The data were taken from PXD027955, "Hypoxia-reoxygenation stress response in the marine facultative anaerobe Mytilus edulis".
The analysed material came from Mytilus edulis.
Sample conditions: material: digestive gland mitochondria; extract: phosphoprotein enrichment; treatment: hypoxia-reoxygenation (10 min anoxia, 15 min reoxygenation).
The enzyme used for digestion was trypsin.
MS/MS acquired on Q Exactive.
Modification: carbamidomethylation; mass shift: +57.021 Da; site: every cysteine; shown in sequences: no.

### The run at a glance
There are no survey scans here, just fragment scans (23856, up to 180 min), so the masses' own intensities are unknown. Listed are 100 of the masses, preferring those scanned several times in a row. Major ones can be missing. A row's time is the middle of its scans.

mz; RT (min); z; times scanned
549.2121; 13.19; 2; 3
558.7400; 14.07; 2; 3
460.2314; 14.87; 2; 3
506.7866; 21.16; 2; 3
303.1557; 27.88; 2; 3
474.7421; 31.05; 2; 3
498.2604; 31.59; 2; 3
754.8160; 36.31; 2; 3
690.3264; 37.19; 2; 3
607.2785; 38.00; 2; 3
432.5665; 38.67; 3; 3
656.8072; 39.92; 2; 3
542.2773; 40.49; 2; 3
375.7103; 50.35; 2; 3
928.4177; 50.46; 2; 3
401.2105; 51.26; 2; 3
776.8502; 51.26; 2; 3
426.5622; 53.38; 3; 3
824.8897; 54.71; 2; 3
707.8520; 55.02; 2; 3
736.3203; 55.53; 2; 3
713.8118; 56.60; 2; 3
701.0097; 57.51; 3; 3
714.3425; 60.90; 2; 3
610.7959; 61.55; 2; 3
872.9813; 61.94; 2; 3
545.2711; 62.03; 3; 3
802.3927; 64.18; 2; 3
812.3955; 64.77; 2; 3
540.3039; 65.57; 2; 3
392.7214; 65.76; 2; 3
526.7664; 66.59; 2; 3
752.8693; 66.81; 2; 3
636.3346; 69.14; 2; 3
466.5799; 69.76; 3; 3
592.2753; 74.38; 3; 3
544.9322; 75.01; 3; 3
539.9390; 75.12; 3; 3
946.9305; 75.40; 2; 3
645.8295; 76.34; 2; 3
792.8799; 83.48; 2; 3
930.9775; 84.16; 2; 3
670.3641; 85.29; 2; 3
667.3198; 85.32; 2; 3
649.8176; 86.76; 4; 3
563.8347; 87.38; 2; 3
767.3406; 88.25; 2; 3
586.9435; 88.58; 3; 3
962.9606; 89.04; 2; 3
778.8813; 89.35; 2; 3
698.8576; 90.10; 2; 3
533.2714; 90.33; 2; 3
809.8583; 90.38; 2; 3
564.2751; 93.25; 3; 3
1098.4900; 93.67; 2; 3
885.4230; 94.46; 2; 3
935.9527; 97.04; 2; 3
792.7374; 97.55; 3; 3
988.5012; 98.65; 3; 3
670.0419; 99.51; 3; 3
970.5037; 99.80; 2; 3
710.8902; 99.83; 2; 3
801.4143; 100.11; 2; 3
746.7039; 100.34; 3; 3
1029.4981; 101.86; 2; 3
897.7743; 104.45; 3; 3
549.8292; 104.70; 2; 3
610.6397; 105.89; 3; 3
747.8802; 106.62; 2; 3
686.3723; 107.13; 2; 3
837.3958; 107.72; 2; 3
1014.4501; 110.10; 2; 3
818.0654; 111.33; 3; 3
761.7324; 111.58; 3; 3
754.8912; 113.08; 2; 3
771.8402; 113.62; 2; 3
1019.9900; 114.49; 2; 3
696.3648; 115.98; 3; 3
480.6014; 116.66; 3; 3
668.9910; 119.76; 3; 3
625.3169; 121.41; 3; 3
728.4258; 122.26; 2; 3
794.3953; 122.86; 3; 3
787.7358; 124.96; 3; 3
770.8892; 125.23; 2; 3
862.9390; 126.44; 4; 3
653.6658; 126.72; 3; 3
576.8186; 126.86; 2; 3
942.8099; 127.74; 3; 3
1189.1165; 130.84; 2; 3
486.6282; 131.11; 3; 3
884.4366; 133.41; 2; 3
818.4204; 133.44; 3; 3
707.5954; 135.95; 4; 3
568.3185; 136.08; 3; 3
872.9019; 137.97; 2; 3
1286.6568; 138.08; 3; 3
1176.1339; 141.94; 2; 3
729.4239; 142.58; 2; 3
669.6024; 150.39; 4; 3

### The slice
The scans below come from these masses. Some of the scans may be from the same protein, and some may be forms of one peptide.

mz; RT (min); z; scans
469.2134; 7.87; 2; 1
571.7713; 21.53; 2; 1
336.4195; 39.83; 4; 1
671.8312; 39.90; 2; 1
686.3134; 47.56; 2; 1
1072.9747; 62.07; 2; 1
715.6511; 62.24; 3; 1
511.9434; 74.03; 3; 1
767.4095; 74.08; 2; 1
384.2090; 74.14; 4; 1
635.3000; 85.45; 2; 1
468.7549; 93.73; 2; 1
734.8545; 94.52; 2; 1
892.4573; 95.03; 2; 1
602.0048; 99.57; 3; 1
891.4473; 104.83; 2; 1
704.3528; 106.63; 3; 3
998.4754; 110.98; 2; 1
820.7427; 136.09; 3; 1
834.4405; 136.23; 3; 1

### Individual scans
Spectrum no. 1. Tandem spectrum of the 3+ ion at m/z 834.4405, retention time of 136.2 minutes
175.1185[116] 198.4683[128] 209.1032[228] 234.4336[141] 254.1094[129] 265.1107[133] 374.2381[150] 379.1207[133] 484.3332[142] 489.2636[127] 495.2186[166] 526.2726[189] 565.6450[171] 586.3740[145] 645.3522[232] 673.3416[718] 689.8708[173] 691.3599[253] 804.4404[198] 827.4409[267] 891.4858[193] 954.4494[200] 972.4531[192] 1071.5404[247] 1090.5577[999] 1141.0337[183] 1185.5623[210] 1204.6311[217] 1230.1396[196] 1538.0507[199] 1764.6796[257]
Proposed peptide: AHVFAFPDSVNIIAQSLSTENIK (high, 99%)
Protein: DAAM (MEDL_20191, A0A8S3RG18)
Labelled peaks:
175.1185[116] [?] 198.4683[128] [?] 209.1032[228] [b_2] 234.4336[141] [?] 254.1094[129] [?] 265.1107[133] [?] 374.2381[150] [y_3] 379.1207[133] [?] 484.3332[142] [?] 489.2636[127] [?] 495.2186[166] [?] 526.2726[189] [b_5] 565.6450[171] [?] 586.3740[145] [?] 645.3522[232] [a_6] 673.3416[718] [b_6] 689.8708[173] [?] 691.3599[253] [y_6] 804.4404[198] [y_7] 827.4409[267] [?] 891.4858[193] [y_8] 954.4494[200] [b_9-H2O] 972.4531[192] [b_9] 1071.5404[247] [?] 1090.5577[999] [y_10] 1141.0337[183] [?] 1185.5623[210] [b_11] 1204.6311[217] [?] 1230.1396[196] [?] 1538.0507[199] [?] 1764.6796[257] [?]

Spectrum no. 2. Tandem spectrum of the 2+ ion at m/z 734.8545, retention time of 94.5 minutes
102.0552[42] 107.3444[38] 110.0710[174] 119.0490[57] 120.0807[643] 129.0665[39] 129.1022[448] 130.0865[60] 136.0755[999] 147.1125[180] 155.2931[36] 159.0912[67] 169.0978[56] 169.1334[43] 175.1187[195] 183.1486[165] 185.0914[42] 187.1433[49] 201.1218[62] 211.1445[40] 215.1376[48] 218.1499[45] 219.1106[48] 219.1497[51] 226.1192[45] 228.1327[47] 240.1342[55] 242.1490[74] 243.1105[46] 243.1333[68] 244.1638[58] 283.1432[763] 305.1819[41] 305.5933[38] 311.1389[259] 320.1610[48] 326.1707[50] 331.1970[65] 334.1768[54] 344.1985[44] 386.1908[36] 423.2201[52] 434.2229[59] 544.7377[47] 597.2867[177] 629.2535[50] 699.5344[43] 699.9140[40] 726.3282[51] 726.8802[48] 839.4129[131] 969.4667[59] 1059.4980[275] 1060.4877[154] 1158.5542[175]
Proposed peptide: YFVGYLEYESAK (high, 99%)
Protein: PLXNA (MEDL_46096, A0A8S3TIR9)
Labelled peaks:
102.0552[42] [imm E] 107.3444[38] [?] 110.0710[174] [?] 119.0490[57] [?] 120.0807[643] [imm F] 129.0665[39] [?] 129.1022[448] [y_1-H2O] 130.0865[60] [y_1-NH3] 136.0755[999] [imm Y] 147.1125[180] [y_1] 155.2931[36] [?] 159.0912[67] [?] 169.0978[56] [?] 169.1334[43] [?] 175.1187[195] [?] 183.1486[165] [?] 185.0914[42] [?] 187.1433[49] [?] 201.1218[62] [y_2-NH3] 211.1445[40] [?] 215.1376[48] [int LE-CO] 218.1499[45] [y_2] 219.1106[48] [?] 219.1497[51] [?] 226.1192[45] [?] 228.1327[47] [?] 240.1342[55] [?] 242.1490[74] [?] 243.1105[46] [?] 243.1333[68] [int LE] 244.1638[58] [?] 283.1432[763] [a_2] 305.1819[41] [y_3] 305.5933[38] [?] 311.1389[259] [b_2] 320.1610[48] [int VGY] 326.1707[50] [?] 331.1970[65] [?] 334.1768[54] [int GYL] 344.1985[44] [?] 386.1908[36] [?] 423.2201[52] [?] 434.2229[59] [y_4] 544.7377[47] [?] 597.2867[177] [y_5] 629.2535[50] [?] 699.5344[43] [?] 699.9140[40] [?] 726.3282[51] [y_6] 726.8802[48] [?] 839.4129[131] [y_7] 969.4667[59] [?] 1059.4980[275] [y_9] 1060.4877[154] [?] 1158.5542[175] [?]

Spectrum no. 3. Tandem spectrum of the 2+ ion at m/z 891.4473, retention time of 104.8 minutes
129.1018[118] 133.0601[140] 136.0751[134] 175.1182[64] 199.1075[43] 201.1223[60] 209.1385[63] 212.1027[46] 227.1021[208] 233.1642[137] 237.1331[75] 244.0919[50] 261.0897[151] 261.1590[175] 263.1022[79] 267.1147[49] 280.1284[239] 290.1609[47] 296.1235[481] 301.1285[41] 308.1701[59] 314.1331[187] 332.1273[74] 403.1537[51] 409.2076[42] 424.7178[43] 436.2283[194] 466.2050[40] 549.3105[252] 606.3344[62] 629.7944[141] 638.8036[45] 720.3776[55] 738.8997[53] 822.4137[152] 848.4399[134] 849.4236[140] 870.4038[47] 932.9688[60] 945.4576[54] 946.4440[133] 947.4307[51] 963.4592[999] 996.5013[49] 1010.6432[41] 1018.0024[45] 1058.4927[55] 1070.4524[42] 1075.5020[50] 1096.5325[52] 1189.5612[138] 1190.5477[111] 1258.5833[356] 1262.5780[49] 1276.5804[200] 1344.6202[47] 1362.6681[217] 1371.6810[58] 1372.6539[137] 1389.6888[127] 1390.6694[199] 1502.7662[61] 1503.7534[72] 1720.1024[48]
Proposed peptide: HVAQLGNQDPESILFN (high, 99%)
Protein: Chloride channel protein (MEDL_30141, A0A8S3S5R1)
Labelled peaks:
129.1018[118] [?] 133.0601[140] [y_1] 136.0751[134] [?] 175.1182[64] [?] 199.1075[43] [int PE-CO] 201.1223[60] [int SI] 209.1385[63] [a_2] 212.1027[46] [?] 227.1021[208] [int PE] 233.1642[137] [int LF-CO] 237.1331[75] [b_2] 244.0919[50] [int QD] 261.0897[151] [?] 261.1590[175] [int LF] 263.1022[79] [y_2-NH3] 267.1147[49] [?] 280.1284[239] [y_2] 290.1609[47] [b_3-H2O] 296.1235[481] [int PES-H2O] 301.1285[41] [?] 308.1701[59] [b_3] 314.1331[187] [int PES] 332.1273[74] [?] 403.1537[51] [?] 409.2076[42] [?] 424.7178[43] [b_8 2+] 436.2283[194] [b_4] 466.2050[40] [?] 549.3105[252] [b_5] 606.3344[62] [b_6] 629.7944[141] [b_12-H2O 2+] 638.8036[45] [b_12 2+] 720.3776[55] [b_7] 738.8997[53] [?] 822.4137[152] [?] 848.4399[134] [b_8] 849.4236[140] [?] 870.4038[47] [?] 932.9688[60] [?] 945.4576[54] [b_9-H2O] 946.4440[133] [b_9-NH3] 947.4307[51] [?] 963.4592[999] [b_9] 996.5013[49] [?] 1010.6432[41] [?] 1018.0024[45] [?] 1058.4927[55] [?] 1070.4524[42] [?] 1075.5020[50] [?] 1096.5325[52] [?] 1189.5612[138] [b_11] 1190.5477[111] [?] 1258.5833[356] [b_12-H2O] 1262.5780[49] [?] 1276.5804[200] [b_12] 1344.6202[47] [?] 1362.6681[217] [?] 1371.6810[58] [b_13-H2O] 1372.6539[137] [b_13-NH3] 1389.6888[127] [b_13] 1390.6694[199] [?] 1502.7662[61] [b_14] 1503.7534[72] [?] 1720.1024[48] [?]

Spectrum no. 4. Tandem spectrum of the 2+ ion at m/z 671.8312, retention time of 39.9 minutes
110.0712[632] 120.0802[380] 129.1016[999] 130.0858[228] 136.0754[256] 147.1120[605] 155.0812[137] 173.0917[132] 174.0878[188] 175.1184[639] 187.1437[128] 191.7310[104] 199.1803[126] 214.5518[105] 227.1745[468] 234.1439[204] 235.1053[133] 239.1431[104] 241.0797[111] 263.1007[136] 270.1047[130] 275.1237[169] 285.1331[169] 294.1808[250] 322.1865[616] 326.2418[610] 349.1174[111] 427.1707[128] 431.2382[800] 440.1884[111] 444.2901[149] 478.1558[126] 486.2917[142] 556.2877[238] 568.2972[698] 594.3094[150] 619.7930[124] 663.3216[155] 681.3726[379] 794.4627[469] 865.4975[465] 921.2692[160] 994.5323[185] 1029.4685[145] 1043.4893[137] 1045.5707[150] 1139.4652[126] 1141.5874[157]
Proposed peptide: NSM[Oxidation]EALIHHFK (high, 99%)
Protein: Complex I-49kD (MEDL_26464, A0A8S3RW55)
Labelled peaks:
110.0712[632] [imm H] 120.0802[380] [imm F] 129.1016[999] [y_1-H2O] 130.0858[228] [y_1-NH3] 136.0754[256] [?] 147.1120[605] [y_1] 155.0812[137] [?] 173.0917[132] [?] 174.0878[188] [a_2] 175.1184[639] [?] 187.1437[128] [?] 191.7310[104] [?] 199.1803[126] [int LI-CO] 214.5518[105] [?] 227.1745[468] [int LI] 234.1439[204] [?] 235.1053[133] [?] 239.1431[104] [?] 241.0797[111] [?] 263.1007[136] [?] 270.1047[130] [?] 275.1237[169] [int HH] 285.1331[169] [int HF] 294.1808[250] [y_2] 322.1865[616] [?] 326.2418[610] [?] 349.1174[111] [b_3] 427.1707[128] [?] 431.2382[800] [y_3] 440.1884[111] [?] 444.2901[149] [?] 478.1558[126] [b_4] 486.2917[142] [?] 556.2877[238] [?] 568.2972[698] [y_4] 594.3094[150] [?] 619.7930[124] [?] 663.3216[155] [prec-NH3 2+] 681.3726[379] [y_5] 794.4627[469] [y_6] 865.4975[465] [y_7] 921.2692[160] [?] 994.5323[185] [y_8] 1029.4685[145] [?] 1043.4893[137] [?] 1045.5707[150] [?] 1139.4652[126] [?] 1141.5874[157] [y_9]

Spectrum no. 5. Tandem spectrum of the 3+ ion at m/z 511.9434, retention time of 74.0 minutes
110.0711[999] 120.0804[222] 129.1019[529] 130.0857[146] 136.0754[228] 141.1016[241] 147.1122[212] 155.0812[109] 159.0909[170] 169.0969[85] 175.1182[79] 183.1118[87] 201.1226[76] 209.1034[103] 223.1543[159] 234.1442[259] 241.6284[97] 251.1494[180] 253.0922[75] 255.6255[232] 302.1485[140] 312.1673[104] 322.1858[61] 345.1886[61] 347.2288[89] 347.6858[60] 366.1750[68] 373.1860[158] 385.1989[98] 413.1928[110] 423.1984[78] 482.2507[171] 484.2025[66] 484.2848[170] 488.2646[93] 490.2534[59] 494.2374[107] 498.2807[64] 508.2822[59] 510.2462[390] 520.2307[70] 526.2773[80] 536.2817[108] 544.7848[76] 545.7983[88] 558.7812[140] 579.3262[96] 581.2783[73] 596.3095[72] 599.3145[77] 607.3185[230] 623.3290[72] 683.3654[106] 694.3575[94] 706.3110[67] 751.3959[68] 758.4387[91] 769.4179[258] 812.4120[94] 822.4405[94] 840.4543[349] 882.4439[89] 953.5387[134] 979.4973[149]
Proposed peptide: APGFAHLAGLDHISK (high, 99%)
Protein: Complex I-49kD (MEDL_26464, A0A8S3RW55)
Labelled peaks:
110.0711[999] [imm H] 120.0804[222] [imm F] 129.1019[529] [y_1-H2O] 130.0857[146] [y_1-NH3] 136.0754[228] [?] 141.1016[241] [a_2] 147.1122[212] [y_1] 155.0812[109] [int PG] 159.0909[170] [?] 169.0969[85] [b_2] 175.1182[79] [?] 183.1118[87] [int IS-H2O] 201.1226[76] [int IS] 209.1034[103] [int AH] 223.1543[159] [int HL-CO] 234.1442[259] [y_2] 241.6284[97] [?] 251.1494[180] [int HL] 253.0922[75] [int DH] 255.6255[232] [?] 302.1485[140] [int PGF] 312.1673[104] [?] 322.1858[61] [int AHL] 345.1886[61] [a_4] 347.2288[89] [y_3] 347.6858[60] [b_7 2+] 366.1750[68] [int LDH] 373.1860[158] [b_4] 385.1989[98] [?] 413.1928[110] [int GFAH] 423.1984[78] [int GLDH] 482.2507[171] [?] 484.2025[66] [?] 484.2848[170] [y_4] 488.2646[93] [y_14 3+] 490.2534[59] [?] 494.2374[107] [?] 498.2807[64] [?] 508.2822[59] [?] 510.2462[390] [int PGFAH] 520.2307[70] [?] 526.2773[80] [?] 536.2817[108] [?] 544.7848[76] [?] 545.7983[88] [y_10 2+] 558.7812[140] [?] 579.3262[96] [?] 581.2783[73] [b_6] 596.3095[72] [?] 599.3145[77] [y_5] 607.3185[230] [?] 623.3290[72] [int PGFAHL] 683.3654[106] [y_13 2+] 694.3575[94] [?] 706.3110[67] [?] 751.3959[68] [?] 758.4387[91] [?] 769.4179[258] [y_7] 812.4120[94] [?] 822.4405[94] [?] 840.4543[349] [y_8] 882.4439[89] [?] 953.5387[134] [y_9] 979.4973[149] [?]

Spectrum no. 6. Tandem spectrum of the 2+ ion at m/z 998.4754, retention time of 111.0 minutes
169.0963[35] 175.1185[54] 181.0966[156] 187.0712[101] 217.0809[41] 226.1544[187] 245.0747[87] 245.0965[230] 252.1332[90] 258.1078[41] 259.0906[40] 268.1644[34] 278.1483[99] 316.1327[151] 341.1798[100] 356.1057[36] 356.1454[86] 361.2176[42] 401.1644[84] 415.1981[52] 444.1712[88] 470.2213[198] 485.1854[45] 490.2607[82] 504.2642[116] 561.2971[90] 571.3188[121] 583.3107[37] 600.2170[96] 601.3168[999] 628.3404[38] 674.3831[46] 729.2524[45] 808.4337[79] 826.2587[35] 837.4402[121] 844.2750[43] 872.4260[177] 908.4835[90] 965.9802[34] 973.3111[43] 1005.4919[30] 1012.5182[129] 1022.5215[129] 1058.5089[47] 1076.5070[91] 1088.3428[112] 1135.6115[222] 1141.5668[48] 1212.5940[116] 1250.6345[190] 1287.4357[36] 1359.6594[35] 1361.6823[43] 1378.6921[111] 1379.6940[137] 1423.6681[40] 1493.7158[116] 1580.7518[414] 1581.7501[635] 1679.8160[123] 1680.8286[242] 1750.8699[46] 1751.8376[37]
Proposed peptide: M[Oxidation]PAVSDQDLNAYLAEVSR as its M+1 isotope (high, 98%)
Protein: PLXNA (MEDL_46096, A0A8S3TIR9)
Labelled peaks:
169.0963[35] [?] 175.1185[54] [y_1] 181.0966[156] [b_2-CH4SO] 187.0712[101] [?] 217.0809[41] [?] 226.1544[187] [?] 245.0747[87] [?] 245.0965[230] [b_2] 252.1332[90] [b_3-CH4SO] 258.1078[41] [?] 259.0906[40] [?] 268.1644[34] [int PAV] 278.1483[99] [?] 316.1327[151] [b_3] 341.1798[100] [?] 356.1057[36] [?] 356.1454[86] [?] 361.2176[42] [y_3] 401.1644[84] [?] 415.1981[52] [b_4] 444.1712[88] [?] 470.2213[198] [int PAVSD] 485.1854[45] [?] 490.2607[82] [y_4] 504.2642[116] [?] 561.2971[90] [y_5] 571.3188[121] [?] 583.3107[37] [?] 600.2170[96] [?] 601.3168[999] [?] 628.3404[38] [?] 674.3831[46] [y_6] 729.2524[45] [?] 808.4337[79] [?] 826.2587[35] [?] 837.4402[121] [y_7] 844.2750[43] [?] 872.4260[177] [?] 908.4835[90] [y_8] 965.9802[34] [prec-CH4SO 2+] 973.3111[43] [?] 1005.4919[30] [y_9-NH3] 1012.5182[129] [?] 1022.5215[129] [y_9] 1058.5089[47] [?] 1076.5070[91] [?] 1088.3428[112] [?] 1135.6115[222] [y_10] 1141.5668[48] [?] 1212.5940[116] [?] 1250.6345[190] [y_11] 1287.4357[36] [?] 1359.6594[35] [?] 1361.6823[43] [y_12-NH3] 1378.6921[111] [y_12] 1379.6940[137] [y_12 isotope] 1423.6681[40] [?] 1493.7158[116] [y_13] 1580.7518[414] [y_14] 1581.7501[635] [y_14 isotope] 1679.8160[123] [y_15] 1680.8286[242] [y_15 isotope] 1750.8699[46] [y_16] 1751.8376[37] [?]

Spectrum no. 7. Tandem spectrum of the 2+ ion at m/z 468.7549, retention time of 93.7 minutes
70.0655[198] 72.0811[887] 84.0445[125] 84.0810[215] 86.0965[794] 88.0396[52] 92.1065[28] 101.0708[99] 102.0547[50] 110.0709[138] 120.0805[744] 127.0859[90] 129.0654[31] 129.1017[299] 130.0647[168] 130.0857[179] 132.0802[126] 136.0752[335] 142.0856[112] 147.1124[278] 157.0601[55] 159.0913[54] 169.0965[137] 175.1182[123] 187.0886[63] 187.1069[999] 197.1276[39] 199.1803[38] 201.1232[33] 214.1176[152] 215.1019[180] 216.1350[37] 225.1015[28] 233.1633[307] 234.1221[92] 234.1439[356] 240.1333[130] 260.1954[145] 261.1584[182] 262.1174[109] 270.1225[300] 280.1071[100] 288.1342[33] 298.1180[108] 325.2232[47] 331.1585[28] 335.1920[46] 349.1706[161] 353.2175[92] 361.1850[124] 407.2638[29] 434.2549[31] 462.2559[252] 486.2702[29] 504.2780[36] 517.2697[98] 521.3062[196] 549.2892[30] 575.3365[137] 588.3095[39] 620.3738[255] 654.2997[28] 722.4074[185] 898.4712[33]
Proposed peptide: DVFILDSK (high, 99%)
Protein: Severin,Gelsolin-like protein 2,Gelsolin-like protein 1 (MEDL_30708, A0A8S3SJC9)
Labelled peaks:
70.0655[198] [?] 72.0811[887] [imm V] 84.0445[125] [?] 84.0810[215] [imm K-NH3] 86.0965[794] [imm L/I] 88.0396[52] [a_1] 92.1065[28] [?] 101.0708[99] [?] 102.0547[50] [?] 110.0709[138] [?] 120.0805[744] [imm F] 127.0859[90] [?] 129.0654[31] [?] 129.1017[299] [y_1-H2O] 130.0647[168] [?] 130.0857[179] [y_1-NH3] 132.0802[126] [?] 136.0752[335] [?] 142.0856[112] [?] 147.1124[278] [y_1] 157.0601[55] [?] 159.0913[54] [?] 169.0965[137] [?] 175.1182[123] [?] 187.0886[63] [?] 187.1069[999] [a_2] 197.1276[39] [?] 199.1803[38] [?] 201.1232[33] [?] 214.1176[152] [?] 215.1019[180] [b_2] 216.1350[37] [y_2-H2O] 225.1015[28] [?] 233.1633[307] [int FI-CO] 234.1221[92] [?] 234.1439[356] [y_2] 240.1333[130] [?] 260.1954[145] [?] 261.1584[182] [int FI] 262.1174[109] [?] 270.1225[300] [?] 280.1071[100] [?] 288.1342[33] [?] 298.1180[108] [?] 325.2232[47] [?] 331.1585[28] [y_3-H2O] 335.1920[46] [?] 349.1706[161] [y_3] 353.2175[92] [?] 361.1850[124] [?] 407.2638[29] [?] 434.2549[31] [?] 462.2559[252] [y_4] 486.2702[29] [?] 504.2780[36] [?] 517.2697[98] [?] 521.3062[196] [?] 549.2892[30] [?] 575.3365[137] [y_5] 588.3095[39] [?] 620.3738[255] [?] 654.2997[28] [?] 722.4074[185] [y_6] 898.4712[33] [?]

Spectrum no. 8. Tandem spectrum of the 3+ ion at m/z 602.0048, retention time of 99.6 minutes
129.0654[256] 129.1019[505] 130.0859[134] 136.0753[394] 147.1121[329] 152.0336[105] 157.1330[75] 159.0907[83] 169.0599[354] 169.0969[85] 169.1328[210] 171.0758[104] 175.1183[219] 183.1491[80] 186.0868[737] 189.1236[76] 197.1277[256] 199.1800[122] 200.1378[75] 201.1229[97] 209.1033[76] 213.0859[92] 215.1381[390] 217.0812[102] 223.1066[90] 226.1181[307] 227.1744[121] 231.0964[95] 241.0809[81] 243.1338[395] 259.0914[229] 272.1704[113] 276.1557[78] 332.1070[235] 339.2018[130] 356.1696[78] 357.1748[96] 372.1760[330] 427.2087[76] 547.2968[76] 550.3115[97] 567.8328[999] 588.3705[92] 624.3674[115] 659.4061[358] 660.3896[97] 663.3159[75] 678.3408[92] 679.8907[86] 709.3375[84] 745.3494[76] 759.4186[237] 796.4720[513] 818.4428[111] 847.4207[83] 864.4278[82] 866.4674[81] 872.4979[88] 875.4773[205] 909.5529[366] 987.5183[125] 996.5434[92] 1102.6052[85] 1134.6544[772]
Proposed peptide: GQLEELPQLHALSAGLK (high, 99%)
Protein: Acyl-coenzyme A oxidase (MEDL_39219, A0A8S3T6C1)
Labelled peaks:
129.0654[256] [?] 129.1019[505] [y_1-H2O] 130.0859[134] [y_1-NH3] 136.0753[394] [?] 147.1121[329] [y_1] 152.0336[105] [?] 157.1330[75] [?] 159.0907[83] [?] 169.0599[354] [b_2-NH3] 169.0969[85] [?] 169.1328[210] [?] 171.0758[104] [?] 175.1183[219] [?] 183.1491[80] [?] 186.0868[737] [b_2] 189.1236[76] [?] 197.1277[256] [?] 199.1800[122] [?] 200.1378[75] [?] 201.1229[97] [?] 209.1033[76] [?] 213.0859[92] [?] 215.1381[390] [?] 217.0812[102] [?] 223.1066[90] [?] 226.1181[307] [?] 227.1744[121] [?] 231.0964[95] [?] 241.0809[81] [?] 243.1338[395] [?] 259.0914[229] [?] 272.1704[113] [?] 276.1557[78] [?] 332.1070[235] [?] 339.2018[130] [int LPQ] 356.1696[78] [?] 357.1748[96] [?] 372.1760[330] [int LEE] 427.2087[76] [?] 547.2968[76] [int PQLHA] 550.3115[97] [?] 567.8328[999] [y_11 2+] 588.3705[92] [y_6] 624.3674[115] [y_12 2+] 659.4061[358] [y_7] 660.3896[97] [?] 663.3159[75] [?] 678.3408[92] [?] 679.8907[86] [y_13-H2O 2+] 709.3375[84] [?] 745.3494[76] [?] 759.4186[237] [?] 796.4720[513] [y_8] 818.4428[111] [?] 847.4207[83] [?] 864.4278[82] [?] 866.4674[81] [?] 872.4979[88] [?] 875.4773[205] [?] 909.5529[366] [y_9] 987.5183[125] [?] 996.5434[92] [?] 1102.6052[85] [?] 1134.6544[772] [y_11]

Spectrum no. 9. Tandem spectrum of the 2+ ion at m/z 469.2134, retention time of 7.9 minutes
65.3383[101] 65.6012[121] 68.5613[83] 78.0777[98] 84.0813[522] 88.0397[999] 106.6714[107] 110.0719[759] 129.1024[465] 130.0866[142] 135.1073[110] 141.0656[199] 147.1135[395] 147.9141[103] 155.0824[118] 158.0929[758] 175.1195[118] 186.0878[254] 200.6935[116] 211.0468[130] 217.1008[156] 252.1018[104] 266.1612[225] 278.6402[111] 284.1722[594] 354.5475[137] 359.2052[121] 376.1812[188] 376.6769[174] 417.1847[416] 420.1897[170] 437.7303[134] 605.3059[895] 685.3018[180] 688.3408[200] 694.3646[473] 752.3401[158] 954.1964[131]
Proposed peptide: NAM[Oxidation]SYAHK (fairly high, 95%)
Protein: Severin,Gelsolin-like protein 2,Gelsolin-like protein 1 (MEDL_30708, A0A8S3SJC9)
Labelled peaks:
65.3383[101] [?] 65.6012[121] [?] 68.5613[83] [?] 78.0777[98] [?] 84.0813[522] [imm K-NH3] 88.0397[999] [?] 106.6714[107] [?] 110.0719[759] [imm H] 129.1024[465] [y_1-H2O] 130.0866[142] [y_1-NH3] 135.1073[110] [?] 141.0656[199] [?] 147.1135[395] [y_1] 147.9141[103] [?] 155.0824[118] [?] 158.0929[758] [a_2] 175.1195[118] [?] 186.0878[254] [b_2] 200.6935[116] [?] 211.0468[130] [?] 217.1008[156] [?] 252.1018[104] [?] 266.1612[225] [y_2-H2O] 278.6402[111] [?] 284.1722[594] [y_2] 354.5475[137] [?] 359.2052[121] [?] 376.1812[188] [?] 376.6769[174] [y_6 2+] 417.1847[416] [?] 420.1897[170] [?] 437.7303[134] [?] 605.3059[895] [y_5] 685.3018[180] [?] 688.3408[200] [y_6-CH4SO] 694.3646[473] [?] 752.3401[158] [y_6] 954.1964[131] [?]

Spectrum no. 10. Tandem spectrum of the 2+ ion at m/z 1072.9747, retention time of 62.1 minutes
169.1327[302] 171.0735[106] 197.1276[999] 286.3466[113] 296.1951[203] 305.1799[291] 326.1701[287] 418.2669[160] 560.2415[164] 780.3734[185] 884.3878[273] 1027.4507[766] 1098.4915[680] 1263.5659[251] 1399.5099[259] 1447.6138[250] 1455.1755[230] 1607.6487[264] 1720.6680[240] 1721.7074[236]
Proposed peptide: VPVENCGQYASCTTCLASK (fairly high, 90%)
Protein: PLXNA (MEDL_46096, A0A8S3TIR9)
Labelled peaks:
169.1327[302] [a_2] 171.0735[106] [?] 197.1276[999] [b_2] 286.3466[113] [?] 296.1951[203] [b_3] 305.1799[291] [y_3] 326.1701[287] [int PVE] 418.2669[160] [y_4] 560.2415[164] [?] 780.3734[185] [?] 884.3878[273] [b_8] 1027.4507[766] [y_9] 1098.4915[680] [y_10] 1263.5659[251] [?] 1399.5099[259] [?] 1447.6138[250] [?] 1455.1755[230] [?] 1607.6487[264] [?] 1720.6680[240] [?] 1721.7074[236] [?]

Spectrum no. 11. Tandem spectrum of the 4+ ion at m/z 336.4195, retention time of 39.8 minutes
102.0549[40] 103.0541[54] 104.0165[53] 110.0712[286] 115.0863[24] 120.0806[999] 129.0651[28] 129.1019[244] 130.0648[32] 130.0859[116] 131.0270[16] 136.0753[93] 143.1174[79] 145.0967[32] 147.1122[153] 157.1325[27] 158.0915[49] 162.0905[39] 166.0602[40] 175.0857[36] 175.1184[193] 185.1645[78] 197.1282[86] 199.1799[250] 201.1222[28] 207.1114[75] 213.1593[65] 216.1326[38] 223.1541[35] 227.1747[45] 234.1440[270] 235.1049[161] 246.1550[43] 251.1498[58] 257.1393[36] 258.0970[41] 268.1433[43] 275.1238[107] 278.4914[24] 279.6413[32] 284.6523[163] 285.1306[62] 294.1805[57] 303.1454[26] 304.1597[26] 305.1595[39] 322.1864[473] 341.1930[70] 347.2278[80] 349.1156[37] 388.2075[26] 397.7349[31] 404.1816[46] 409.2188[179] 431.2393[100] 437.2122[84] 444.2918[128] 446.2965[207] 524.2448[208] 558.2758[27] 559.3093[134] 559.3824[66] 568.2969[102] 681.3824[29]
Same neutral mass as scan 4, in a different charge state and at about the same time. Recurring here: that scan's b_3, y_1, y_2, y_3, y_4 and y_5.
Proposed peptide: NSM[Oxidation]EALIHHFK (high, 99%)
Protein: Complex I-49kD (MEDL_26464, A0A8S3RW55)
Labelled peaks:
102.0549[40] [imm E] 103.0541[54] [?] 104.0165[53] [?] 110.0712[286] [imm H] 115.0863[24] [?] 120.0806[999] [imm F] 129.0651[28] [?] 129.1019[244] [y_1-H2O] 130.0648[32] [?] 130.0859[116] [y_1-NH3] 131.0270[16] [?] 136.0753[93] [?] 143.1174[79] [?] 145.0967[32] [?] 147.1122[153] [y_1] 157.1325[27] [?] 158.0915[49] [?] 162.0905[39] [?] 166.0602[40] [?] 175.0857[36] [?] 175.1184[193] [?] 185.1645[78] [?] 197.1282[86] [?] 199.1799[250] [?] 201.1222[28] [?] 207.1114[75] [?] 213.1593[65] [?] 216.1326[38] [?] 223.1541[35] [?] 227.1747[45] [?] 234.1440[270] [?] 235.1049[161] [?] 246.1550[43] [?] 251.1498[58] [?] 257.1393[36] [?] 258.0970[41] [?] 268.1433[43] [?] 275.1238[107] [?] 278.4914[24] [?] 279.6413[32] [?] 284.6523[163] [y_4 2+] 285.1306[62] [?] 294.1805[57] [y_2] 303.1454[26] [?] 304.1597[26] [?] 305.1595[39] [?] 322.1864[473] [?] 341.1930[70] [y_5 2+] 347.2278[80] [?] 349.1156[37] [b_3] 388.2075[26] [int IHH] 397.7349[31] [y_6 2+] 404.1816[46] [?] 409.2188[179] [?] 431.2393[100] [y_3] 437.2122[84] [?] 444.2918[128] [?] 446.2965[207] [?] 524.2448[208] [?] 558.2758[27] [?] 559.3093[134] [?] 559.3824[66] [?] 568.2969[102] [y_4] 681.3824[29] [y_5]

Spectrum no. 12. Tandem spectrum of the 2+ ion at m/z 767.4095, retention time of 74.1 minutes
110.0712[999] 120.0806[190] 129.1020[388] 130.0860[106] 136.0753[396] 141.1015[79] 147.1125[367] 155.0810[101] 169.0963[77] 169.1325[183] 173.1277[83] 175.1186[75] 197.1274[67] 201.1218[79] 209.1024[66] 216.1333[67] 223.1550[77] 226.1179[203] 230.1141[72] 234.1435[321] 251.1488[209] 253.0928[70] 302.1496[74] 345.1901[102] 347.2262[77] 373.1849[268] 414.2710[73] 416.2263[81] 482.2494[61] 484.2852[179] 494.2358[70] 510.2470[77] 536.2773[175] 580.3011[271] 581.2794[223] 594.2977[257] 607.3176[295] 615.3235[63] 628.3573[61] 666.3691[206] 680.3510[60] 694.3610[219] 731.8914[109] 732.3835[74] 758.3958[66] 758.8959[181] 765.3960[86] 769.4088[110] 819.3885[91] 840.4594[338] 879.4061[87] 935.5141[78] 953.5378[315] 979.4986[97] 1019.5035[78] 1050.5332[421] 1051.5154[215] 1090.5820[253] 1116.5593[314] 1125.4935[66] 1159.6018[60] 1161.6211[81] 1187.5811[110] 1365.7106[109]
Same neutral mass as scan 5, in a different charge state and at about the same time. Shared peaks include scan 5's b_6, y_1, y_2, y_3, y_4, y_7, y_8 and y_9.
Proposed peptide: APGFAHLAGLDHISK (high, 99%)
Protein: Complex I-49kD (MEDL_26464, A0A8S3RW55)
Labelled peaks:
110.0712[999] [imm H] 120.0806[190] [imm F] 129.1020[388] [y_1-H2O] 130.0860[106] [y_1-NH3] 136.0753[396] [?] 141.1015[79] [a_2] 147.1125[367] [y_1] 155.0810[101] [int PG] 169.0963[77] [b_2] 169.1325[183] [?] 173.1277[83] [int IS-CO] 175.1186[75] [?] 197.1274[67] [?] 201.1218[79] [int IS] 209.1024[66] [int AH] 216.1333[67] [y_2-H2O] 223.1550[77] [int HL-CO] 226.1179[203] [b_3] 230.1141[72] [?] 234.1435[321] [y_2] 251.1488[209] [int HL] 253.0928[70] [int DH] 302.1496[74] [int PGF] 345.1901[102] [a_4] 347.2262[77] [y_3] 373.1849[268] [b_4] 414.2710[73] [?] 416.2263[81] [?] 482.2494[61] [?] 484.2852[179] [y_4] 494.2358[70] [?] 510.2470[77] [int PGFAH] 536.2773[175] [?] 580.3011[271] [?] 581.2794[223] [b_6] 594.2977[257] [b_12 2+] 607.3176[295] [?] 615.3235[63] [?] 628.3573[61] [?] 666.3691[206] [a_7] 680.3510[60] [?] 694.3610[219] [b_7] 731.8914[109] [y_14 2+] 732.3835[74] [?] 758.3958[66] [prec-H2O 2+] 758.8959[181] [prec-NH3 2+] 765.3960[86] [b_8] 769.4088[110] [y_7] 819.3885[91] [?] 840.4594[338] [y_8] 879.4061[87] [?] 935.5141[78] [b_10] 953.5378[315] [y_9] 979.4986[97] [?] 1019.5035[78] [?] 1050.5332[421] [b_11] 1051.5154[215] [?] 1090.5820[253] [y_10] 1116.5593[314] [?] 1125.4935[66] [?] 1159.6018[60] [a_12] 1161.6211[81] [y_11] 1187.5811[110] [b_12] 1365.7106[109] [y_13]

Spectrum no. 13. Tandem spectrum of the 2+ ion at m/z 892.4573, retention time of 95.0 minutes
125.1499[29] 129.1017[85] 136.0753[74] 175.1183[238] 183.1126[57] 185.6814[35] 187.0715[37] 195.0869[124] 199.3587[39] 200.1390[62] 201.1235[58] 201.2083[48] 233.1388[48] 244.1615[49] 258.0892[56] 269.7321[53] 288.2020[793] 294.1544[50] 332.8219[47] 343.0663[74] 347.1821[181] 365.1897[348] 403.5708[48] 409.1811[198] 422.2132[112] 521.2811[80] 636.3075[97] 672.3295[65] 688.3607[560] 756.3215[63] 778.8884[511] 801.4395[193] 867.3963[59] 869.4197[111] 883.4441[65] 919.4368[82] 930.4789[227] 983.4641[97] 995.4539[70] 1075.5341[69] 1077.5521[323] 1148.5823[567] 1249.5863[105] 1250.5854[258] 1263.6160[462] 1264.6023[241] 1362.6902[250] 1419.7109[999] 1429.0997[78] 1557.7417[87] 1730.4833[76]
Proposed peptide: NLHGVDAFEIPTSDLR (fairly high, 90%)
Protein: ATAD1 (MEDL_15732, A0A8S3QWH9)
Labelled peaks:
125.1499[29] [?] 129.1017[85] [?] 136.0753[74] [?] 175.1183[238] [y_1] 183.1126[57] [?] 185.6814[35] [?] 187.0715[37] [int DA] 195.0869[124] [int HG] 199.3587[39] [?] 200.1390[62] [a_2] 201.1235[58] [?] 201.2083[48] [?] 233.1388[48] [?] 244.1615[49] [?] 258.0892[56] [?] 269.7321[53] [?] 288.2020[793] [y_2] 294.1544[50] [int HGV] 332.8219[47] [?] 343.0663[74] [?] 347.1821[181] [b_3-H2O] 365.1897[348] [b_3] 403.5708[48] [?] 409.1811[198] [int HGVD] 422.2132[112] [b_4] 521.2811[80] [b_5] 636.3075[97] [b_6] 672.3295[65] [?] 688.3607[560] [y_6] 756.3215[63] [?] 778.8884[511] [y_14 2+] 801.4395[193] [y_7] 867.3963[59] [?] 869.4197[111] [?] 883.4441[65] [prec-H2O 2+] 919.4368[82] [?] 930.4789[227] [y_8] 983.4641[97] [b_9] 995.4539[70] [?] 1075.5341[69] [?] 1077.5521[323] [y_9] 1148.5823[567] [y_10] 1249.5863[105] [?] 1250.5854[258] [?] 1263.6160[462] [y_11] 1264.6023[241] [?] 1362.6902[250] [y_12] 1419.7109[999] [y_13] 1429.0997[78] [?] 1557.7417[87] [?] 1730.4833[76] [?]

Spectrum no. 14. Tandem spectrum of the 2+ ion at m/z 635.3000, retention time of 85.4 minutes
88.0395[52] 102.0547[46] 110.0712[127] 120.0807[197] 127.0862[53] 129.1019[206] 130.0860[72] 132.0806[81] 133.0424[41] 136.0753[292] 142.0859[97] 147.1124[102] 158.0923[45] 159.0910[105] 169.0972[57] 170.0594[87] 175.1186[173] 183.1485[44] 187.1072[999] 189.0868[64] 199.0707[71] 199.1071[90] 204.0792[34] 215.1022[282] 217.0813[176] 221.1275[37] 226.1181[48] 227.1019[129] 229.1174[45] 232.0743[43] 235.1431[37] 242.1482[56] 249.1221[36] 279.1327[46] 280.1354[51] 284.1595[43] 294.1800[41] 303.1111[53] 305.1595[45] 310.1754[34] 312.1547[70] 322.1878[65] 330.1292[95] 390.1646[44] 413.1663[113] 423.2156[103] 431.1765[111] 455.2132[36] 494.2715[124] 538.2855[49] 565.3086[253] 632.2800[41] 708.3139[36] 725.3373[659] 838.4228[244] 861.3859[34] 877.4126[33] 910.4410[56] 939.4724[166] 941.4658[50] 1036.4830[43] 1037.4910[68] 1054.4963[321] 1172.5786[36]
Proposed peptide: DVDTLCAATFR as its M+1 isotope (high, 99%)
Protein: VWFA domain-containing protein (MEDL_12245, A0A8S3QLE4)
Labelled peaks:
88.0395[52] [a_1] 102.0547[46] [?] 110.0712[127] [?] 120.0807[197] [imm F] 127.0862[53] [?] 129.1019[206] [?] 130.0860[72] [?] 132.0806[81] [?] 133.0424[41] [imm C(cam)] 136.0753[292] [?] 142.0859[97] [?] 147.1124[102] [?] 158.0923[45] [y_1-NH3] 159.0910[105] [?] 169.0972[57] [?] 170.0594[87] [?] 175.1186[173] [y_1] 183.1485[44] [?] 187.1072[999] [a_2] 189.0868[64] [int DT-CO] 199.0707[71] [int DT-H2O] 199.1071[90] [?] 204.0792[34] [int CA-CO] 215.1022[282] [b_2] 217.0813[176] [int DT] 221.1275[37] [int TF-CO] 226.1181[48] [?] 227.1019[129] [?] 229.1174[45] [?] 232.0743[43] [int CA] 235.1431[37] [?] 242.1482[56] [?] 249.1221[36] [int TF] 279.1327[46] [?] 280.1354[51] [?] 284.1595[43] [?] 294.1800[41] [?] 303.1111[53] [int CAA] 305.1595[45] [y_2-NH3] 310.1754[34] [?] 312.1547[70] [?] 322.1878[65] [y_2] 330.1292[95] [b_3] 390.1646[44] [?] 413.1663[113] [b_4-H2O] 423.2156[103] [?] 431.1765[111] [b_4] 455.2132[36] [?] 494.2715[124] [y_4] 538.2855[49] [?] 565.3086[253] [y_5] 632.2800[41] [?] 708.3139[36] [y_6-NH3] 725.3373[659] [y_6] 838.4228[244] [y_7] 861.3859[34] [?] 877.4126[33] [?] 910.4410[56] [?] 939.4724[166] [y_8] 941.4658[50] [?] 1036.4830[43] [y_9-H2O] 1037.4910[68] [y_9-H2O isotope] 1054.4963[321] [y_9] 1172.5786[36] [?]

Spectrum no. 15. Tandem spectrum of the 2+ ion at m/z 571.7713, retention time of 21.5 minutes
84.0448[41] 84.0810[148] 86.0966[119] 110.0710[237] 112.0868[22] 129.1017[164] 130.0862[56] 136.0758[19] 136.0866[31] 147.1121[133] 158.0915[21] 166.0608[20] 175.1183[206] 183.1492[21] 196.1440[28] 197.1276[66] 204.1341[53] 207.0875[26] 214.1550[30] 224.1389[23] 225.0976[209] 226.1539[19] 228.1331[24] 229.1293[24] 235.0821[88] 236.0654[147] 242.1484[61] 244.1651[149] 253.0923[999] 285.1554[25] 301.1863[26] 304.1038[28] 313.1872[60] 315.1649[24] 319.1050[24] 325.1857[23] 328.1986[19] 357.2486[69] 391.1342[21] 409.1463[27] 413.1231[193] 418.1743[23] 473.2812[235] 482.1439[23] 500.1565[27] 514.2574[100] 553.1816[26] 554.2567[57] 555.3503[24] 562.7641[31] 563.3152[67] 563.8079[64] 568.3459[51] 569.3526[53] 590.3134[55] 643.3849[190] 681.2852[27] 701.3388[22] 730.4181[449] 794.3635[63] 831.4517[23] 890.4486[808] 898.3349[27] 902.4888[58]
Proposed peptide: DHCSAVGAVAR (high, 99%)
Protein: PLXNA (MEDL_46096, A0A8S3TIR9)
Labelled peaks:
84.0448[41] [?] 84.0810[148] [?] 86.0966[119] [?] 110.0710[237] [imm H] 112.0868[22] [imm R-NH3] 129.1017[164] [?] 130.0862[56] [?] 136.0758[19] [?] 136.0866[31] [?] 147.1121[133] [?] 158.0915[21] [y_1-NH3] 166.0608[20] [?] 175.1183[206] [y_1] 183.1492[21] [?] 196.1440[28] [?] 197.1276[66] [?] 204.1341[53] [?] 207.0875[26] [?] 214.1550[30] [?] 224.1389[23] [?] 225.0976[209] [a_2] 226.1539[19] [?] 228.1331[24] [int AVG] 229.1293[24] [y_2-NH3] 235.0821[88] [b_2-H2O] 236.0654[147] [?] 242.1484[61] [int AVA] 244.1651[149] [?] 253.0923[999] [b_2] 285.1554[25] [?] 301.1863[26] [?] 304.1038[28] [?] 313.1872[60] [?] 315.1649[24] [int SAVG] 319.1050[24] [int CSA] 325.1857[23] [?] 328.1986[19] [y_3-NH3] 357.2486[69] [?] 391.1342[21] [?] 409.1463[27] [?] 413.1231[193] [b_3] 418.1743[23] [int CSAV] 473.2812[235] [y_5] 482.1439[23] [b_4-H2O] 500.1565[27] [b_4] 514.2574[100] [y_10 2+] 553.1816[26] [b_5-H2O] 554.2567[57] [?] 555.3503[24] [?] 562.7641[31] [prec-H2O 2+] 563.3152[67] [?] 563.8079[64] [?] 568.3459[51] [?] 569.3526[53] [?] 590.3134[55] [?] 643.3849[190] [y_7] 681.2852[27] [?] 701.3388[22] [?] 730.4181[449] [y_8] 794.3635[63] [?] 831.4517[23] [?] 890.4486[808] [y_9] 898.3349[27] [?] 902.4888[58] [?]

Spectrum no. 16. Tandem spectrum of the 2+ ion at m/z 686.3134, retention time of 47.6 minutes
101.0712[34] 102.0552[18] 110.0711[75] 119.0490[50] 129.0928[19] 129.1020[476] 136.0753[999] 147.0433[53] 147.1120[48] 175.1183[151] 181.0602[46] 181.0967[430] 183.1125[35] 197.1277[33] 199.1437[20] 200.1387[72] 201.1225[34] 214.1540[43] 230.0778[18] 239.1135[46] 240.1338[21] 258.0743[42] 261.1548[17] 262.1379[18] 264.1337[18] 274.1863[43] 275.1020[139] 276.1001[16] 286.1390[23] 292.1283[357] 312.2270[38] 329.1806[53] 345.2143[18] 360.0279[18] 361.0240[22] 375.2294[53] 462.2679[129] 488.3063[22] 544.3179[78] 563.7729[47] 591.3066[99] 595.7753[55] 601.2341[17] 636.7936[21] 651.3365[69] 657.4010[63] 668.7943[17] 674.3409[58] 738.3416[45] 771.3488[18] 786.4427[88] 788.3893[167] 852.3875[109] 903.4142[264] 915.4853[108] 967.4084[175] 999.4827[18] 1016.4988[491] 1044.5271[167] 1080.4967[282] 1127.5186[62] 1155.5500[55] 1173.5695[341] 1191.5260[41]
Proposed peptide: YQLDNM[Oxidation]ESTVR (high, 99%)
Protein: PLXNA (MEDL_46096, A0A8S3TIR9)
Labelled peaks:
101.0712[34] [imm Q] 102.0552[18] [imm E] 110.0711[75] [?] 119.0490[50] [?] 129.0928[19] [?] 129.1020[476] [?] 136.0753[999] [imm Y] 147.0433[53] [?] 147.1120[48] [?] 175.1183[151] [y_1] 181.0602[46] [?] 181.0967[430] [?] 183.1125[35] [int TV-H2O] 197.1277[33] [?] 199.1437[20] [?] 200.1387[72] [?] 201.1225[34] [int TV] 214.1540[43] [?] 230.0778[18] [int DN] 239.1135[46] [?] 240.1338[21] [?] 258.0743[42] [?] 261.1548[17] [?] 262.1379[18] [?] 264.1337[18] [a_2] 274.1863[43] [y_2] 275.1020[139] [b_2-NH3] 276.1001[16] [?] 286.1390[23] [?] 292.1283[357] [b_2] 312.2270[38] [?] 329.1806[53] [?] 345.2143[18] [?] 360.0279[18] [?] 361.0240[22] [?] 375.2294[53] [y_3] 462.2679[129] [y_4] 488.3063[22] [?] 544.3179[78] [?] 563.7729[47] [?] 591.3066[99] [y_5] 595.7753[55] [y_10-H2O 2+] 601.2341[17] [?] 636.7936[21] [?] 651.3365[69] [?] 657.4010[63] [?] 668.7943[17] [?] 674.3409[58] [y_6-CH4SO] 738.3416[45] [y_6] 771.3488[18] [?] 786.4427[88] [?] 788.3893[167] [y_7-CH4SO] 852.3875[109] [y_7] 903.4142[264] [y_8-CH4SO] 915.4853[108] [?] 967.4084[175] [y_8] 999.4827[18] [?] 1016.4988[491] [y_9-CH4SO] 1044.5271[167] [?] 1080.4967[282] [y_9] 1127.5186[62] [?] 1155.5500[55] [?] 1173.5695[341] [?] 1191.5260[41] [y_10-NH3]
Looks chimeric with: AKEEEELQQLR, 2+, precursor 686.86. Ions: b_2 200.1387, b_3 329.1806, y_4 544.3179, y_5 657.4010, y_6 786.4427, y_7 915.4853, y_8 1044.5271, y_9 1173.5695

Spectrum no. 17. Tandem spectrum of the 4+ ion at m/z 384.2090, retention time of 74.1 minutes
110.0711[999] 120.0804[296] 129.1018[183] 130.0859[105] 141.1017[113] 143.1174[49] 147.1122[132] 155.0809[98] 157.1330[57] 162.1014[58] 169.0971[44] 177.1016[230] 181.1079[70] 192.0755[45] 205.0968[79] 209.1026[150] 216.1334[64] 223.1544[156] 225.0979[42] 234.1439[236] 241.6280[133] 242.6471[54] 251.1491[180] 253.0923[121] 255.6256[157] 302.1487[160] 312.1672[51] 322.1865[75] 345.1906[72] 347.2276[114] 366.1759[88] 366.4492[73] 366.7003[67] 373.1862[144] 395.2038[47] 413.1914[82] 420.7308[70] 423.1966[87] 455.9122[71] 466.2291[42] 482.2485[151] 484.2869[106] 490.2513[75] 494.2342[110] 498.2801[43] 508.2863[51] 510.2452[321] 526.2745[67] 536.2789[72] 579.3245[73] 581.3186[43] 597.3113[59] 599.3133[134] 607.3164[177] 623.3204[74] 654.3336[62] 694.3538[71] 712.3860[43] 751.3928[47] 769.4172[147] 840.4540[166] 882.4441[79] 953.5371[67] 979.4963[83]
Same neutral mass as scan 5, at another charge and at about the same time. Shared peaks include that scan's y_1, y_2, y_3, y_4, y_5, y_7, y_8 and y_9.
Proposed peptide: APGFAHLAGLDHISK (high, 99%)
Protein: Complex I-49kD (MEDL_26464, A0A8S3RW55)
Labelled peaks:
110.0711[999] [imm H] 120.0804[296] [imm F] 129.1018[183] [y_1-H2O] 130.0859[105] [y_1-NH3] 141.1017[113] [a_2] 143.1174[49] [?] 147.1122[132] [y_1] 155.0809[98] [int PG] 157.1330[57] [?] 162.1014[58] [y_4 3+] 169.0971[44] [b_2] 177.1016[230] [int GF-CO] 181.1079[70] [int AH-CO] 192.0755[45] [?] 205.0968[79] [int GF] 209.1026[150] [int AH] 216.1334[64] [y_2-H2O] 223.1544[156] [int HL-CO] 225.0979[42] [int DH-CO] 234.1439[236] [y_2] 241.6280[133] [?] 242.6471[54] [y_4 2+] 251.1491[180] [int HL] 253.0923[121] [int DH] 255.6256[157] [?] 302.1487[160] [int PGF] 312.1672[51] [?] 322.1865[75] [int AHL] 345.1906[72] [a_4] 347.2276[114] [y_3] 366.1759[88] [int LDH] 366.4492[73] [y_14 4+] 366.7003[67] [y_14 4+ isotope] 373.1862[144] [b_4] 395.2038[47] [?] 413.1914[82] [int GFAH] 420.7308[70] [y_8 2+] 423.1966[87] [int GLDH] 455.9122[71] [y_13 3+] 466.2291[42] [?] 482.2485[151] [?] 484.2869[106] [y_4] 490.2513[75] [?] 494.2342[110] [?] 498.2801[43] [?] 508.2863[51] [?] 510.2452[321] [int PGFAH] 526.2745[67] [?] 536.2789[72] [?] 579.3245[73] [?] 581.3186[43] [y_11 2+] 597.3113[59] [?] 599.3133[134] [y_5] 607.3164[177] [?] 623.3204[74] [?] 654.3336[62] [?] 694.3538[71] [?] 712.3860[43] [?] 751.3928[47] [?] 769.4172[147] [y_7] 840.4540[166] [y_8] 882.4441[79] [?] 953.5371[67] [y_9] 979.4963[83] [?]

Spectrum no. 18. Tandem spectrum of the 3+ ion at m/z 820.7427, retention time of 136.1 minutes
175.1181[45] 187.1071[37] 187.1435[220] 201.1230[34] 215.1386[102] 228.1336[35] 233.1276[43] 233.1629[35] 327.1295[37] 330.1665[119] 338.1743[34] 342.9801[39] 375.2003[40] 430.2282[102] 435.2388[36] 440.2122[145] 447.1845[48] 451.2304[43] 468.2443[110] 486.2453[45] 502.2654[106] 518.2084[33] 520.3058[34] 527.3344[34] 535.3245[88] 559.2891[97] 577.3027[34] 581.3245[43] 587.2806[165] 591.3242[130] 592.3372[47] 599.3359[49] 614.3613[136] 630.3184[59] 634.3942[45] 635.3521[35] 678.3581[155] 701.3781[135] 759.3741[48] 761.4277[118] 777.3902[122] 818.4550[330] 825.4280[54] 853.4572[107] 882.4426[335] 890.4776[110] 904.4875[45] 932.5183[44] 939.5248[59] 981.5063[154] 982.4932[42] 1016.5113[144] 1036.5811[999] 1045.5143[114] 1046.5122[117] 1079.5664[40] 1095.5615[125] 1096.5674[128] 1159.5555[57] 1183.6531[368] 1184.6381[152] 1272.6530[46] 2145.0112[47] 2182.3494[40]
Proposed peptide: TIDVGIVSSEDALNYGFSGVM[Oxidation]LR as its M+1 isotope (high, 99%)
Protein: Complex I-49kD (MEDL_26464, A0A8S3RW55)
Labelled peaks:
175.1181[45] [y_1] 187.1071[37] [?] 187.1435[220] [a_2] 201.1230[34] [?] 215.1386[102] [b_2] 228.1336[35] [?] 233.1276[43] [?] 233.1629[35] [?] 327.1295[37] [?] 330.1665[119] [b_3] 338.1743[34] [?] 342.9801[39] [?] 375.2003[40] [?] 430.2282[102] [?] 435.2388[36] [y_3] 440.2122[145] [?] 447.1845[48] [?] 451.2304[43] [?] 468.2443[110] [b_5-H2O] 486.2453[45] [?] 502.2654[106] [?] 518.2084[33] [?] 520.3058[34] [?] 527.3344[34] [?] 535.3245[88] [?] 559.2891[97] [?] 577.3027[34] [?] 581.3245[43] [b_6-H2O] 587.2806[165] [?] 591.3242[130] [y_5] 592.3372[47] [?] 599.3359[49] [b_6] 614.3613[136] [y_6-CH4SO] 630.3184[59] [?] 634.3942[45] [?] 635.3521[35] [?] 678.3581[155] [y_6] 701.3781[135] [?] 759.3741[48] [?] 761.4277[118] [y_7-CH4SO] 777.3902[122] [?] 818.4550[330] [y_8-CH4SO] 825.4280[54] [y_7] 853.4572[107] [?] 882.4426[335] [y_8] 890.4776[110] [?] 904.4875[45] [?] 932.5183[44] [?] 939.5248[59] [?] 981.5063[154] [?] 982.4932[42] [?] 1016.5113[144] [?] 1036.5811[999] [?] 1045.5143[114] [y_9] 1046.5122[117] [y_9 isotope] 1079.5664[40] [?] 1095.5615[125] [y_10-CH4SO] 1096.5674[128] [y_10-CH4SO isotope] 1159.5555[57] [y_10] 1183.6531[368] [?] 1184.6381[152] [?] 1272.6530[46] [y_11] 2145.0112[47] [?] 2182.3494[40] [?]

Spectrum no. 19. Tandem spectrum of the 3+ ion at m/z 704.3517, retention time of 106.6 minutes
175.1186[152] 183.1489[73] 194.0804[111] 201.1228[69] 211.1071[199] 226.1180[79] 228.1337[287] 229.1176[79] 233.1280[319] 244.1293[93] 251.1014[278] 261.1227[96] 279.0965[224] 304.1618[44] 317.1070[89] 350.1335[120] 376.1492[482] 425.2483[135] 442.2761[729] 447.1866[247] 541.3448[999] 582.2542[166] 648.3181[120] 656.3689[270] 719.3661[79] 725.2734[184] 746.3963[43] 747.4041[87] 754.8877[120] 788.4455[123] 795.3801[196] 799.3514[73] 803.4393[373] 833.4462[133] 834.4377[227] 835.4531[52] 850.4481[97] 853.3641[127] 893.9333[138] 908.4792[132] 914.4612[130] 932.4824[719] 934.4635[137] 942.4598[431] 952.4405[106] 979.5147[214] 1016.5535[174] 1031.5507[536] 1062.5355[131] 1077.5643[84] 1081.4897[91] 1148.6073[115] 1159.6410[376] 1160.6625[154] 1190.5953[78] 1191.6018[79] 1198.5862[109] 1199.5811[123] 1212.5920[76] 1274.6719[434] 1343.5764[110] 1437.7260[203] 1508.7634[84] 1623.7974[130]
Proposed peptide: VQPYDAYDKVEFDVPIGR (high, 99%)
Protein: Complex I-49kD (MEDL_26464, A0A8S3RW55)
Labelled peaks:
175.1186[152] [y_1] 183.1489[73] [?] 194.0804[111] [?] 201.1228[69] [int VE-CO] 211.1071[199] [b_2-NH3] 226.1180[79] [int QP] 228.1337[287] [b_2] 229.1176[79] [int VE] 233.1280[319] [int PY-CO] 244.1293[93] [int DK] 251.1014[278] [int YD-CO] 261.1227[96] [int PY] 279.0965[224] [int YD] 304.1618[44] [?] 317.1070[89] [?] 350.1335[120] [int YDA] 376.1492[482] [int PYD] 425.2483[135] [y_4-NH3] 442.2761[729] [y_4] 447.1866[247] [int PYDA] 541.3448[999] [y_5] 582.2542[166] [?] 648.3181[120] [?] 656.3689[270] [y_6] 719.3661[79] [y_12 2+] 725.2734[184] [int PYDAYD] 746.3963[43] [?] 747.4041[87] [?] 754.8877[120] [y_13 2+] 788.4455[123] [?] 795.3801[196] [?] 799.3514[73] [?] 803.4393[373] [y_7] 833.4462[133] [?] 834.4377[227] [?] 835.4531[52] [?] 850.4481[97] [?] 853.3641[127] [?] 893.9333[138] [y_15 2+] 908.4792[132] [?] 914.4612[130] [?] 932.4824[719] [y_8] 934.4635[137] [?] 942.4598[431] [y_16 2+] 952.4405[106] [?] 979.5147[214] [?] 1016.5535[174] [?] 1031.5507[536] [y_9] 1062.5355[131] [?] 1077.5643[84] [?] 1081.4897[91] [?] 1148.6073[115] [?] 1159.6410[376] [y_10] 1160.6625[154] [?] 1190.5953[78] [?] 1191.6018[79] [?] 1198.5862[109] [?] 1199.5811[123] [?] 1212.5920[76] [?] 1274.6719[434] [y_11] 1343.5764[110] [?] 1437.7260[203] [y_12] 1508.7634[84] [y_13] 1623.7974[130] [y_14]

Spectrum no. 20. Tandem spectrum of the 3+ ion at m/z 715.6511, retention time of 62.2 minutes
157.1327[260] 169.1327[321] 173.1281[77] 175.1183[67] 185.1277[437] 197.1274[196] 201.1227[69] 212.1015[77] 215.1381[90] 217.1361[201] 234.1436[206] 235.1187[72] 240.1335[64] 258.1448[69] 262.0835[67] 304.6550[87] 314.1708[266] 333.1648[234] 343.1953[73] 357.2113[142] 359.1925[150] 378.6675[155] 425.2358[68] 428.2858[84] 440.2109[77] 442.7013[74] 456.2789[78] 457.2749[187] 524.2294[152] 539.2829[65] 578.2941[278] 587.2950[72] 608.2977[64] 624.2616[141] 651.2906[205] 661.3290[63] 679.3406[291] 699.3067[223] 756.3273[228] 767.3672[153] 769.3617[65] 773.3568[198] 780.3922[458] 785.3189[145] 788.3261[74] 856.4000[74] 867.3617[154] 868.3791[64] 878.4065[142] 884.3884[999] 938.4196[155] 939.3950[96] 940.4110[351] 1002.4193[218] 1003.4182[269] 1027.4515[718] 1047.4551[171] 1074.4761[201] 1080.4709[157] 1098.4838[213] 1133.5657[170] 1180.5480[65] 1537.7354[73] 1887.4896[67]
The same neutral mass as scan 10, at another charge and at about the same time. The peaks in common include scan 10's b_2, b_8, y_9 and y_10.
Proposed peptide: VPVENCGQYASCTTCLASK (fairly high, 95%)
Protein: PLXNA (MEDL_46096, A0A8S3TIR9)
Labelled peaks:
157.1327[260] [int LA-CO] 169.1327[321] [a_2] 173.1281[77] [?] 175.1183[67] [?] 185.1277[437] [int LA] 197.1274[196] [b_2] 201.1227[69] [y_4-NH3 2+] 212.1015[77] [?] 215.1381[90] [?] 217.1361[201] [?] 234.1436[206] [y_2] 235.1187[72] [?] 240.1335[64] [?] 258.1448[69] [?] 262.0835[67] [int CT] 304.6550[87] [?] 314.1708[266] [?] 333.1648[234] [?] 343.1953[73] [?] 357.2113[142] [?] 359.1925[150] [?] 378.6675[155] [?] 425.2358[68] [b_4] 428.2858[84] [?] 440.2109[77] [int PVEN] 442.7013[74] [?] 456.2789[78] [?] 457.2749[187] [?] 524.2294[152] [?] 539.2829[65] [b_5] 578.2941[278] [y_5] 587.2950[72] [?] 608.2977[64] [?] 624.2616[141] [?] 651.2906[205] [?] 661.3290[63] [y_6-H2O] 679.3406[291] [y_6] 699.3067[223] [b_6] 756.3273[228] [b_7] 767.3672[153] [?] 769.3617[65] [?] 773.3568[198] [?] 780.3922[458] [y_7] 785.3189[145] [?] 788.3261[74] [?] 856.4000[74] [?] 867.3617[154] [b_8-NH3] 868.3791[64] [?] 878.4065[142] [?] 884.3884[999] [b_8] 938.4196[155] [?] 939.3950[96] [?] 940.4110[351] [y_8] 1002.4193[218] [?] 1003.4182[269] [?] 1027.4515[718] [y_9] 1047.4551[171] [b_9] 1074.4761[201] [?] 1080.4709[157] [y_10-H2O] 1098.4838[213] [y_10] 1133.5657[170] [?] 1180.5480[65] [?] 1537.7354[73] [?] 1887.4896[67] [?]

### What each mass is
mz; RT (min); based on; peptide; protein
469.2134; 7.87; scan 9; NAM[Oxidation]SYAHK; Severin,Gelsolin-like protein 2,Gelsolin-like protein 1 (A0A8S3SJC9)
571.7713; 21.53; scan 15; DHCSAVGAVAR; PLXNA (A0A8S3TIR9)
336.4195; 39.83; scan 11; NSM[Oxidation]EALIHHFK; Complex I-49kD (A0A8S3RW55)
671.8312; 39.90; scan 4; NSM[Oxidation]EALIHHFK; Complex I-49kD (A0A8S3RW55)
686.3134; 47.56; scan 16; YQLDNM[Oxidation]ESTVR; PLXNA (A0A8S3TIR9)
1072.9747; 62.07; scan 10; VPVENCGQYASCTTCLASK; PLXNA (A0A8S3TIR9)
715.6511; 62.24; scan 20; VPVENCGQYASCTTCLASK; PLXNA (A0A8S3TIR9)
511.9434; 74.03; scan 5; APGFAHLAGLDHISK; Complex I-49kD (A0A8S3RW55)
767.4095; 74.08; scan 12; APGFAHLAGLDHISK; Complex I-49kD (A0A8S3RW55)
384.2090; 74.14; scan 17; APGFAHLAGLDHISK; Complex I-49kD (A0A8S3RW55)
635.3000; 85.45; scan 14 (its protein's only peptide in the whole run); DVDTLCAATFR as its M+1 isotope; VWFA domain-containing protein (A0A8S3QLE4) (rests on one peptide)
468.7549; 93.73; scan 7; DVFILDSK; Severin,Gelsolin-like protein 2,Gelsolin-like protein 1 (A0A8S3SJC9)
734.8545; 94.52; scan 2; YFVGYLEYESAK; PLXNA (A0A8S3TIR9)
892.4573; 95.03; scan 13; NLHGVDAFEIPTSDLR; ATAD1 (A0A8S3QWH9)
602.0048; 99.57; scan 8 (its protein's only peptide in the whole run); GQLEELPQLHALSAGLK; Acyl-coenzyme A oxidase (A0A8S3T6C1) (rests on one peptide)
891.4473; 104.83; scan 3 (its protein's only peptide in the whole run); HVAQLGNQDPESILFN; Chloride channel protein (A0A8S3S5R1) (rests on one peptide)
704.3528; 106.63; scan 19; VQPYDAYDKVEFDVPIGR; Complex I-49kD (A0A8S3RW55)
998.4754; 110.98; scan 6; M[Oxidation]PAVSDQDLNAYLAEVSR as its M+1 isotope; PLXNA (A0A8S3TIR9)
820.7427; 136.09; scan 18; TIDVGIVSSEDALNYGFSGVM[Oxidation]LR as its M+1 isotope; Complex I-49kD (A0A8S3RW55)
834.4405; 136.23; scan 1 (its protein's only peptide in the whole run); AHVFAFPDSVNIIAQSLSTENIK; DAAM (A0A8S3RG18) (rests on one peptide)

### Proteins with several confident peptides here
- Scans 2, 6, 10, 15, 16 and 20: 5 peptides of PLXNA (MEDL_46096, A0A8S3TIR9). These scans cover residues 492-510, 857-867, 1200-1211, 1258-1268 and 1688-1705 of its 1743 residues.
- Scans 4, 5, 11, 12, 17, 18 and 19: 4 peptides of Complex I-49kD (MEDL_26464, A0A8S3RW55). These scans cover residues 197-219, 230-247, 298-308 and 351-365 of its 388 residues.
- Scans 7 and 9: 2 peptides of Severin,Gelsolin-like protein 2,Gelsolin-like protein 1 (MEDL_30708, A0A8S3SJC9). These scans cover residues 1031-1038 and 1056-1063 of its 1093 residues.